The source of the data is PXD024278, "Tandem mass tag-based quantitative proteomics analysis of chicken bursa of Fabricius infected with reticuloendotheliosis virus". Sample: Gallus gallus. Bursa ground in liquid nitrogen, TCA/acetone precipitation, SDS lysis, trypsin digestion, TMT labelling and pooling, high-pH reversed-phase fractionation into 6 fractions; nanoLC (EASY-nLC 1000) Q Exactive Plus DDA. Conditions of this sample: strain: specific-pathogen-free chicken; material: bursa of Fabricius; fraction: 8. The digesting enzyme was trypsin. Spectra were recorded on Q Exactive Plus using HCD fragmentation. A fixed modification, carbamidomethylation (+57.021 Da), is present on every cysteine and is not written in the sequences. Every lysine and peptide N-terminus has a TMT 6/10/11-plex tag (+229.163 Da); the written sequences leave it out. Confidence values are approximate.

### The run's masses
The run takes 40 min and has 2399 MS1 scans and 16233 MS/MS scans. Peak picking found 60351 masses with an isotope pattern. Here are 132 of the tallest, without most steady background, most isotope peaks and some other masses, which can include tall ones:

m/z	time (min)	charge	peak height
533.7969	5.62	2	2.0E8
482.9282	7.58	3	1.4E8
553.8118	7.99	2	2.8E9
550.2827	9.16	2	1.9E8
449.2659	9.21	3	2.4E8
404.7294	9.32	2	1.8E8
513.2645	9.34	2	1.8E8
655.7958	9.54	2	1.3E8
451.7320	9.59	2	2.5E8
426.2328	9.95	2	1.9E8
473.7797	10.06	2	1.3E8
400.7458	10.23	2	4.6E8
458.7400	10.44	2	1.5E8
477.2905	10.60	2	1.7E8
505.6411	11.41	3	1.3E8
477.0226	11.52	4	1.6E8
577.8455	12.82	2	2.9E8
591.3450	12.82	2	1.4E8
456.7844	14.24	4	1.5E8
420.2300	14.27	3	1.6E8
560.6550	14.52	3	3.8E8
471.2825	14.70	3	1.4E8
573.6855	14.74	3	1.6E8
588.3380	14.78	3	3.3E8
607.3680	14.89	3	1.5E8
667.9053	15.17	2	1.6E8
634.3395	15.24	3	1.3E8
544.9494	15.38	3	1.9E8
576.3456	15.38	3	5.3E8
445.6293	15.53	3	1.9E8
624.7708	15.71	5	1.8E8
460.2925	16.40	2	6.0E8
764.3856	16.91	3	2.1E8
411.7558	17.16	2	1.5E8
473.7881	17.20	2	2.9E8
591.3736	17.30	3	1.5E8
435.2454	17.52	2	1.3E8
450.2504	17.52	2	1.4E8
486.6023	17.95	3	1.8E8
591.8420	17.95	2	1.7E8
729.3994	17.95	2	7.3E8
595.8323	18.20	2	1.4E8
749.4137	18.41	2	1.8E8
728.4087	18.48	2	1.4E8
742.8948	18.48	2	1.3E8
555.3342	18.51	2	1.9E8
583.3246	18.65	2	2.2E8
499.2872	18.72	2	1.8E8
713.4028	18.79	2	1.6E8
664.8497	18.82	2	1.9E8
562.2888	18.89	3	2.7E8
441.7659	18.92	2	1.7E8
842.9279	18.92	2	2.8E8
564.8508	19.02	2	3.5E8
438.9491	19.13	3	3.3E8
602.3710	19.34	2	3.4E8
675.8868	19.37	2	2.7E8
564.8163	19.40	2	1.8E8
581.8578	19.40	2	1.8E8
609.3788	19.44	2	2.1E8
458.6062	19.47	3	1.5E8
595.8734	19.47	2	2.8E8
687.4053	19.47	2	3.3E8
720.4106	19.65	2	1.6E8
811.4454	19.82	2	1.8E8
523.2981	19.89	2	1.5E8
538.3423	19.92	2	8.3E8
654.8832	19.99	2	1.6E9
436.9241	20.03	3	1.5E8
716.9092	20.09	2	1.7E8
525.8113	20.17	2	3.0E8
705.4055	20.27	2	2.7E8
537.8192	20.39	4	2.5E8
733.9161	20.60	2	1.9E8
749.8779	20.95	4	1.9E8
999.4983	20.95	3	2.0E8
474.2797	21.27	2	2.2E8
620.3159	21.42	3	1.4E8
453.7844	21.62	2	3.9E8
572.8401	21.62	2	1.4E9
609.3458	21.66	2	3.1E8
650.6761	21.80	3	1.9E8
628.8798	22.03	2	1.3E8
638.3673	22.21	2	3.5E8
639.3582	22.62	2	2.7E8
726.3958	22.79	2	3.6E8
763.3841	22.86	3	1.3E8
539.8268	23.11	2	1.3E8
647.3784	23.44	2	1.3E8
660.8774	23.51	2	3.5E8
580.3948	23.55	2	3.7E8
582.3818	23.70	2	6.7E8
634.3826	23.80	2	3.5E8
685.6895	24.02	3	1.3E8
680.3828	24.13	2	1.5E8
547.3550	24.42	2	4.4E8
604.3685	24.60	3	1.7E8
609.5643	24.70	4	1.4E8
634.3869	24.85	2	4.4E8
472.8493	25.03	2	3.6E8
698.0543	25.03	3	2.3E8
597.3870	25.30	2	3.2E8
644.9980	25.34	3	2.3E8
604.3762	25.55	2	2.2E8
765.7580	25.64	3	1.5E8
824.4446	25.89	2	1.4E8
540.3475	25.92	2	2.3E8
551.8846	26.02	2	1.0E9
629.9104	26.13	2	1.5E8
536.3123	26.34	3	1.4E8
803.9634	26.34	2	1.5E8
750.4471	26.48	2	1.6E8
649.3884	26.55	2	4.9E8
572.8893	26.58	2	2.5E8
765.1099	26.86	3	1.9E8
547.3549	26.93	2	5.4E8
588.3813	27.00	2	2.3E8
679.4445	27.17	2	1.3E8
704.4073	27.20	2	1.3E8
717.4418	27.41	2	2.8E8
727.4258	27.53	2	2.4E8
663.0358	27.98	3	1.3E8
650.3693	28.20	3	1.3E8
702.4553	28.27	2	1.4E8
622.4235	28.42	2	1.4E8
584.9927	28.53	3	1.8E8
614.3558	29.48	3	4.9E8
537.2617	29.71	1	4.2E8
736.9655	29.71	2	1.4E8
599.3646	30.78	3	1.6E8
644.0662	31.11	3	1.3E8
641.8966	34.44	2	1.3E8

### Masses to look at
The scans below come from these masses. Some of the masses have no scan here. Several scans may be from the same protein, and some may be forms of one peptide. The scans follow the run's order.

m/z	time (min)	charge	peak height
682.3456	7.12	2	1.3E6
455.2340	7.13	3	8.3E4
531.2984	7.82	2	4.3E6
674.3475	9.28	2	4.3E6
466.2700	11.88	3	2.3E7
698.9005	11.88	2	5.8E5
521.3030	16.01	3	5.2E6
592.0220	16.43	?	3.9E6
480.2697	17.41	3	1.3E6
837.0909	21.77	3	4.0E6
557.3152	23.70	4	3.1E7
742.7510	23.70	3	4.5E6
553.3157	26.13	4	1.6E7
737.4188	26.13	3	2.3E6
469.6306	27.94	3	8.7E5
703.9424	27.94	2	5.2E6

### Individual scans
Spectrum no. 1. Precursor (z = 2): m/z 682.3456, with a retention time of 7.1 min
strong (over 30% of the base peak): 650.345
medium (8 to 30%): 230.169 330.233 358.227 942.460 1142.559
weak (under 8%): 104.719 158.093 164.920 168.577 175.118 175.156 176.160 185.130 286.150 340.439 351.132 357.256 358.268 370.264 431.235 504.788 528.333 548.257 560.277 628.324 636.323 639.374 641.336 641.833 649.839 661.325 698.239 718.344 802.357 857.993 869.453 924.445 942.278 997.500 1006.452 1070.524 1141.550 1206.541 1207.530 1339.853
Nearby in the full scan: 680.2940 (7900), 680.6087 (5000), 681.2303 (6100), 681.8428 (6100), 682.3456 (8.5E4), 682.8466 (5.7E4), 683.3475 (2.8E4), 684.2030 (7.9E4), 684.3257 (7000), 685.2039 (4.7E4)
Possible identities:
* QPTM[+15.9949]TEQQR (99%)
Peak labels:
y1	175.118
y3	431.235
y4	560.277
y5	661.325
y8	1006.452
b1	358.227
y1-NH3	158.093
y2-NH3	286.150
y8-CH4SO	942.460
b6-CH4SO	869.453
a1	330.233
a3	528.333
p-CH4SO²⁺	650.345
cleaved tag	230.169

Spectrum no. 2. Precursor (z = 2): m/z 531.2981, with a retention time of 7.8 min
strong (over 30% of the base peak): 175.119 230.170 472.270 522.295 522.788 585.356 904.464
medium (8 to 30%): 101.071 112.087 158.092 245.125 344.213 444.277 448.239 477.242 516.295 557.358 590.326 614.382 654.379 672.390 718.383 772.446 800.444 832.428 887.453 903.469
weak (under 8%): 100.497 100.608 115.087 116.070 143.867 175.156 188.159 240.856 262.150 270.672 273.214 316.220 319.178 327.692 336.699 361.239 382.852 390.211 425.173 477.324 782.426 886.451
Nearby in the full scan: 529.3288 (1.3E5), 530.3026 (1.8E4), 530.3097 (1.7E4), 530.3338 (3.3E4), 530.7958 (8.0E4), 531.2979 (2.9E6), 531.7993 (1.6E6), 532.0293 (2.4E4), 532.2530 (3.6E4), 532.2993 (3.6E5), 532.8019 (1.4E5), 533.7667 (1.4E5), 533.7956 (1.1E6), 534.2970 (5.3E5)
Possible identities:
* NQLSQSR (99%)
Peak labels:
y1	175.119
y2	262.150
y3	390.211
y4	477.242
y5	590.326
y6	718.383
b1	344.213
b2	472.270
b3	585.356
b4	672.390
b5	800.444
y1-NH3	158.092
y2-NH3	245.125
b4-H2O	654.379
b5-H2O	782.426
a1	316.220
a2	444.277
a3	557.358
a5	772.446
p-H2O²⁺	522.295
p-NH3²⁺	522.788
Q immonium	101.071
R-NH3 immonium	112.087
cleaved tag	230.170

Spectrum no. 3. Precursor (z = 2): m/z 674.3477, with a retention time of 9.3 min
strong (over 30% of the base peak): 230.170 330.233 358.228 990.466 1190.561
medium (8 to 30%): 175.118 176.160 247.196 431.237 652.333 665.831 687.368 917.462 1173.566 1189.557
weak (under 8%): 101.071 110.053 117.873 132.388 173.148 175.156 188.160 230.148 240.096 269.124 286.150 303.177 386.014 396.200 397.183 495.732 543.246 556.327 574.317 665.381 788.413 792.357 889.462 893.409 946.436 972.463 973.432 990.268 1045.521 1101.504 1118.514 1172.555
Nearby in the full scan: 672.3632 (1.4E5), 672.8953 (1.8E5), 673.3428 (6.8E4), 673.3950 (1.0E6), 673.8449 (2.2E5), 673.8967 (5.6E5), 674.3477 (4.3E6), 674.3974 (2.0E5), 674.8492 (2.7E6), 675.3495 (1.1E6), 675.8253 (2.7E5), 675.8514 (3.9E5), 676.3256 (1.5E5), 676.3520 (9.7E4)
Compared with scan 1, this peptide measures about 16.00 Da lighter. Recurring here: scan 1's b1, y1 and y3. Moved by the same mass: scan 1's y8 to 990.466.
Possible identities:
* QPTMTEQQR (99%)
Peak labels:
y1	175.118
y2	303.177
y3	431.237
y6	792.357
y7	893.409
y8	990.466
y8²⁺	495.732
b1	358.228
b3	556.327
b4	687.368
b5	788.413
b6	917.462
b7	1045.521
b8	1173.566
y2-NH3	286.150
y4-NH3	543.246
y8-H2O	972.463
y8-NH3	973.432
a1	330.233
a6	889.462
p-NH3²⁺	665.831
Q immonium	101.071
cleaved tag	230.170

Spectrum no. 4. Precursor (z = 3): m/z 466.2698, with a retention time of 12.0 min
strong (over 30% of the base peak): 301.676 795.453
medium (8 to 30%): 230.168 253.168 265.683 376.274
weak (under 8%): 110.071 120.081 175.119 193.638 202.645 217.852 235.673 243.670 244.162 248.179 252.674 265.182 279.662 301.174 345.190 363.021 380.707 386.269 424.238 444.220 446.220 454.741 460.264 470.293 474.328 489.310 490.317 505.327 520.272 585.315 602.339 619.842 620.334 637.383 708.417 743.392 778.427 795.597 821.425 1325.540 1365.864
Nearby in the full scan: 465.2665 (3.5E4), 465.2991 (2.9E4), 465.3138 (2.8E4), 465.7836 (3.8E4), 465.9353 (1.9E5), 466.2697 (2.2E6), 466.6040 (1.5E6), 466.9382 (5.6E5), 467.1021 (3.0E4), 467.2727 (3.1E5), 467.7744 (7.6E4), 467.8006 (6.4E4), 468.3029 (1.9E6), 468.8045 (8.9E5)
Possible identities:
* RTN[+0.9840]SAFNK (99%)
Peak labels:
y1	376.274
y2	490.317
y3	637.383
y4	708.417
y5	795.453
b1	386.269
b1²⁺	193.638
b2²⁺	244.162
b3	602.339
b3²⁺	301.676
b4²⁺	345.190
b5²⁺	380.707
y5-NH3	778.427
b2-NH3	470.293
b3-NH3	585.315
b5-NH3	743.392
p-H2O³⁺	460.264
F immonium	120.081
cleaved tag	230.168

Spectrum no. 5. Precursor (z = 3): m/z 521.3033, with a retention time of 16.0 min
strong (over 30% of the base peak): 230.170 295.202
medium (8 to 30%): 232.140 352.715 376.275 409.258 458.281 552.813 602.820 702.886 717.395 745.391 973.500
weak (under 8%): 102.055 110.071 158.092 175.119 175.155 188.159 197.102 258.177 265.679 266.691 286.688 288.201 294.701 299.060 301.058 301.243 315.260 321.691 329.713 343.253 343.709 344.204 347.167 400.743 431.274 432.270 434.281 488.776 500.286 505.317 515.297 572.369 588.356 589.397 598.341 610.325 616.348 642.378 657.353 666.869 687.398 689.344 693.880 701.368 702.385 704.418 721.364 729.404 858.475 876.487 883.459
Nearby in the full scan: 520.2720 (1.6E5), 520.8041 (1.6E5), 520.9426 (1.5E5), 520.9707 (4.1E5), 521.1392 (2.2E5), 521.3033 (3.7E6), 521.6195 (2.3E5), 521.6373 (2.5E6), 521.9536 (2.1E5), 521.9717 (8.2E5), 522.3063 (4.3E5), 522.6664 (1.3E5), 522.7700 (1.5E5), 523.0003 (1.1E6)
Possible identities: no peptide assigned

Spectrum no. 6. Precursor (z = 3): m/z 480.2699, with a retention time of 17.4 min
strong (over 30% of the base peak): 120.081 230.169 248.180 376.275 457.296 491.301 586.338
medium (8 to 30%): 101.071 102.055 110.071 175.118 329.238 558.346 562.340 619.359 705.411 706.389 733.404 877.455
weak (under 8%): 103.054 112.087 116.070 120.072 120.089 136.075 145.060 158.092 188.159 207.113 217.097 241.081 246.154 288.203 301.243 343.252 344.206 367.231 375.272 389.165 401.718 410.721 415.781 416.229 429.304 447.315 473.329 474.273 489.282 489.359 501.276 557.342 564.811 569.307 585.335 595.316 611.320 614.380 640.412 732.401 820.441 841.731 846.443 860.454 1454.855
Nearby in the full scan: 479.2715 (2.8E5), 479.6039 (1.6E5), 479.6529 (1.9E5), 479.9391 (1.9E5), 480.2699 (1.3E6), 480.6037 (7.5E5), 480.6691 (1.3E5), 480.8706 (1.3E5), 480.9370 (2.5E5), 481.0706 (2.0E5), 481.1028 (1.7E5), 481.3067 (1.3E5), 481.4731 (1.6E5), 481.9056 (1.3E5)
Possible identities:
* VQEFSGAN[+0.9840]K (99%)
Peak labels:
y1	376.275
y2	491.301
y2²⁺	246.154
y3	562.340
y4	619.359
y5	706.389
b1	329.238
b2	457.296
b3	586.338
b4	733.404
b5	820.441
b6	877.455
b3-NH3	569.307
a1	301.243
a2	429.304
a3	558.346
a4	705.411
internal SG	145.060
Q immonium	101.071
E immonium	102.055
F immonium	120.081
cleaved tag	230.169

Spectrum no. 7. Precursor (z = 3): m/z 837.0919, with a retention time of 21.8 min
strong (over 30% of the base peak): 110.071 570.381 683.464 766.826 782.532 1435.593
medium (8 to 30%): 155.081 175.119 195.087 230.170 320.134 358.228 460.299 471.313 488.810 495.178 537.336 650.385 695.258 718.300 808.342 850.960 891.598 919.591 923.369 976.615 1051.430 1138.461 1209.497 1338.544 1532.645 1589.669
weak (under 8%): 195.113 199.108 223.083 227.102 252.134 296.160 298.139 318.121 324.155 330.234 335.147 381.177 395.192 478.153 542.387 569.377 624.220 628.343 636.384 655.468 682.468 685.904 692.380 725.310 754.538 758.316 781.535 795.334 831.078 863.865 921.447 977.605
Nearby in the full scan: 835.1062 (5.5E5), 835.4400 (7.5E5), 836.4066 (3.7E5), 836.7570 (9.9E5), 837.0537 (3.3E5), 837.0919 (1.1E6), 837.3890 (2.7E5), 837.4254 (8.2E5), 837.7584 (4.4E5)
Possible identities:
* QLVIVHGPPEASQDLAECCR picked at isotope +1 (99%)
Peak labels:
y1	175.119
y2	335.147
y3	495.178
y4	624.220
y5	695.258
y6	808.342
y7	923.369
y8	1051.430
y9	1138.461
y10	1209.497
y11	1338.544
y12	1435.593
y12²⁺	718.300
y13	1532.645
y13²⁺	766.826
y14	1589.669
y14²⁺	795.334
y15²⁺	863.865
b1	358.228
b2	471.313
b3	570.381
b4	683.464
b5	782.532
b6	919.591
b6²⁺	460.299
b7	976.615
b7²⁺	488.810
b8²⁺	537.336
b10²⁺	650.385
b11²⁺	685.904
b14²⁺	850.960
y2-NH3	318.121
y3-NH3	478.153
y13-NH3²⁺	758.316
a1	330.234
a3	542.387
a4	655.468
a5	754.538
a6	891.598
p-NH3³⁺	831.078
internal GP	155.081
internal HG	195.087
internal PP	195.113
internal PE-CO	199.108
internal PE	227.102
internal GPP	252.134
internal PEA	298.139
internal PPE	324.155
internal GPPE	381.177
internal PPEA	395.192
H immonium	110.071
cleaved tag	230.170

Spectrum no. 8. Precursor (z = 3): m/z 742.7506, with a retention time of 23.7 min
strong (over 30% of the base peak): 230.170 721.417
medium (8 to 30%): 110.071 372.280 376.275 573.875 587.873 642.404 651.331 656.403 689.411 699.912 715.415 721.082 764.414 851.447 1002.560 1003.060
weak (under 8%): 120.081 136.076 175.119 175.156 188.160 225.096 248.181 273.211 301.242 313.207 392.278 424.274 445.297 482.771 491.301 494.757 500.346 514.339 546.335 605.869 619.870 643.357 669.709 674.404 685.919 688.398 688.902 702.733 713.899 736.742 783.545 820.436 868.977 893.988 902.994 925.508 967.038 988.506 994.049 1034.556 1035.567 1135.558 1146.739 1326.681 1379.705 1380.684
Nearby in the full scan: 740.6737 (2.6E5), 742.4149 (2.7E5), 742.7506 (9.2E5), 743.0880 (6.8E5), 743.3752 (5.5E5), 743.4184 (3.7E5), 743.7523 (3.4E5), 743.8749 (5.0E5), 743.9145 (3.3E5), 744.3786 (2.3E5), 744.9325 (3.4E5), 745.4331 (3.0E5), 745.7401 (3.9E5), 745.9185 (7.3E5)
Possible identities:
* M[+15.9949]IKPFFHSLCDK (99%)
Peak labels:
y1	376.275
y2	491.301
y3	651.331
y4	764.414
y5	851.447
y6	988.506
y6²⁺	494.757
y9	1379.705
y10²⁺	868.977
b3²⁺	424.274
b5²⁺	546.335
b6²⁺	619.870
b7²⁺	688.398
b3-CH4SO	783.545
p-CH4SO³⁺	721.417
p-H2O³⁺	736.742
H immonium	110.071
F immonium	120.081
cleaved tag	230.170
b7²⁺ iso1	688.902

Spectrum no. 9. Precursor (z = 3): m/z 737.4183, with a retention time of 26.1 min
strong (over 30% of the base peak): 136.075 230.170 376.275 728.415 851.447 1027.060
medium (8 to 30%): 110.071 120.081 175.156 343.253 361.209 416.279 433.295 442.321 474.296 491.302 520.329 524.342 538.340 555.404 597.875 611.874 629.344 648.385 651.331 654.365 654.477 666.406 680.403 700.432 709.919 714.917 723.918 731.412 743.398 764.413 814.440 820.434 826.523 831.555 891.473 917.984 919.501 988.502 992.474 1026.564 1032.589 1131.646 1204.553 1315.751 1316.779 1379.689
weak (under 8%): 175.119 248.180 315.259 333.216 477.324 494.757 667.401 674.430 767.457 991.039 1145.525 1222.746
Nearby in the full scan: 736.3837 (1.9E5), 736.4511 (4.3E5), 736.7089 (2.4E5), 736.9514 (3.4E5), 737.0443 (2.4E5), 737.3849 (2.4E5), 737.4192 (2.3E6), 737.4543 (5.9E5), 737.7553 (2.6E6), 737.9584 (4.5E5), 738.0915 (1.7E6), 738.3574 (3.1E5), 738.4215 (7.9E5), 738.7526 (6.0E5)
Relative to scan 8, this peptide measures about 16.00 Da lighter. Recurring here: that scan's y1, y2, y3, y4, y5, y6, y6²⁺ and y9. Shifted by that mass, divided by the ion's charge: scan 8's b3²⁺ to 416.279, b5²⁺ to 538.340, b6²⁺ to 611.874, b7²⁺ to 680.403.
Possible identities:
* MIKPFFHSLCDK (99%)
Peak labels:
y1	376.275
y2	491.302
y3	651.331
y4	764.413
y5	851.447
y6	988.502
y6²⁺	494.757
y9	1379.689
b1	361.209
b2	474.296
b3	831.555
b3²⁺	416.279
b5²⁺	538.340
b6	1222.746
b6²⁺	611.874
b7²⁺	680.403
b8²⁺	723.918
b11²⁺	917.984
b8-H2O²⁺	714.917
a1	333.216
p-H2O³⁺	731.412
H immonium	110.071
F immonium	120.081
cleaved tag	230.170

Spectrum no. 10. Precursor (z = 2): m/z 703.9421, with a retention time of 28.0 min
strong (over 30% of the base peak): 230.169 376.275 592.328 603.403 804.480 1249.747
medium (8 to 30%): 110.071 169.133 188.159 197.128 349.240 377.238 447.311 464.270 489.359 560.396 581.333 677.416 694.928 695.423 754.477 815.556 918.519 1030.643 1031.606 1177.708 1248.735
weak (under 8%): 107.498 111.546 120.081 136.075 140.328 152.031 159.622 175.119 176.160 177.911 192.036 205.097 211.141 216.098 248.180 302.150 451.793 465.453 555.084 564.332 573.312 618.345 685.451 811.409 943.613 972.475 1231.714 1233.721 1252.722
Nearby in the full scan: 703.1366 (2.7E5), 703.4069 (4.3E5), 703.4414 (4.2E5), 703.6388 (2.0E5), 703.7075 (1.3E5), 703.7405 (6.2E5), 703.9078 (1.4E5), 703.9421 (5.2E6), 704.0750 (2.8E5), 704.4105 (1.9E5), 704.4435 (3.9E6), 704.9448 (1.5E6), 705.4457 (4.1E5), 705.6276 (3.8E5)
Possible identities:
* FSQIVNLK (99%)
Peak labels:
y1	376.275
y2	489.359
y3	603.403
y5	815.556
y6	943.613
y7	1030.643
b1	377.238
b2	464.270
b3	592.328
b5	804.480
b6	918.519
b7	1031.606
a1	349.240
a3	564.332
p-NH3²⁺	695.423
internal SQ	216.098
F immonium	120.081
cleaved tag	230.169

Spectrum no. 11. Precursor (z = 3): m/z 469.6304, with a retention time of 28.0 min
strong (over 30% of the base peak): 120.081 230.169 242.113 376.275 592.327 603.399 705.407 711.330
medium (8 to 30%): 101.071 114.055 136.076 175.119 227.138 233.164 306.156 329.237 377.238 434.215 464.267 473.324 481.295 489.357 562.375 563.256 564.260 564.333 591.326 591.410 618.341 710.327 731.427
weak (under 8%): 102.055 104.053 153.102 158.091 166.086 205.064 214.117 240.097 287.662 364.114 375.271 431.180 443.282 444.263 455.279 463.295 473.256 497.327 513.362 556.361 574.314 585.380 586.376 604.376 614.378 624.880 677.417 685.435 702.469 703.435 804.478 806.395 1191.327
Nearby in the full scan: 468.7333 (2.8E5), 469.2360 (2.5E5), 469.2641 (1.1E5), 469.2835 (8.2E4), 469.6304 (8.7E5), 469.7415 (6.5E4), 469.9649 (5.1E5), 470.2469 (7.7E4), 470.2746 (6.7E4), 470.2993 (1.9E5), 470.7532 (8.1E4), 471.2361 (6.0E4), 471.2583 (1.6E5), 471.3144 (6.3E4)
The same neutral mass as scan 10, at another charge and at about the same time. Shared peaks include scan 10's b1, b2, b3, b5, y1, y2 and y3.
Possible identities:
* FSQIVNLK (99%)
Peak labels:
y1	376.275
y2	489.357
y3	603.399
y4	702.469
b1	377.238
b2	464.267
b3	592.327
b4	705.407
b5	804.478
y3-NH3	586.376
y4-NH3	685.435
b3-H2O	574.314
a3	564.333
a4	677.417
internal VN	214.117
Q immonium	101.071
F immonium	120.081
cleaved tag	230.169

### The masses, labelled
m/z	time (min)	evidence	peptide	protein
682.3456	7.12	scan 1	QPTM[+15.9949]TEQQR	MTA2
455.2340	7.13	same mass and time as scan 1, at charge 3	QPTM[+15.9949]TEQQR	MTA2
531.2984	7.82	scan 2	NQLSQSR	MTA2
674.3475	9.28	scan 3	QPTMTEQQR	MTA2
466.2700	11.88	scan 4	RTN[+0.9840]SAFNK	Ribosomal protein L18 (Q6EE60)
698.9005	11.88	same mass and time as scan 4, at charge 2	RTN[+0.9840]SAFNK	Ribosomal protein L18 (Q6EE60)
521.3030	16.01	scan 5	unassigned	-
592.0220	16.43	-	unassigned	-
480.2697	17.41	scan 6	VQEFSGAN[+0.9840]K	TXN
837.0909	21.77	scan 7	QLVIVHGPPEASQDLAECCR picked at isotope +1	CPSF2
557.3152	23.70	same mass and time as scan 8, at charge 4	M[+15.9949]IKPFFHSLCDK	TXN
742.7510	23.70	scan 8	M[+15.9949]IKPFFHSLCDK	TXN
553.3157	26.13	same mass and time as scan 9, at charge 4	MIKPFFHSLCDK	TXN
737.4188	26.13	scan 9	MIKPFFHSLCDK	TXN
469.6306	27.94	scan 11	FSQIVNLK	CPSF2
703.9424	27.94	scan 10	FSQIVNLK	CPSF2

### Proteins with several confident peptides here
- Scans 1, 2 and 3: 2 peptides of Metastasis associated 1 family member 2 (MTA2, A0A8V0XCH4). These scans cover residues 72-80 and 545-551 of its 606 residues.
- Scans 6, 8 and 9: 2 peptides of Thioredoxin (TXN, P08629). These scans cover residues 37-48 and 86-94 of its 105 residues.
- Scans 7, 10 and 11: 2 peptides of Cleavage and polyadenylation specificity factor subunit 2 (CPSF2, F1NMN0). These scans cover residues 131-138 and 560-579 of its 782 residues.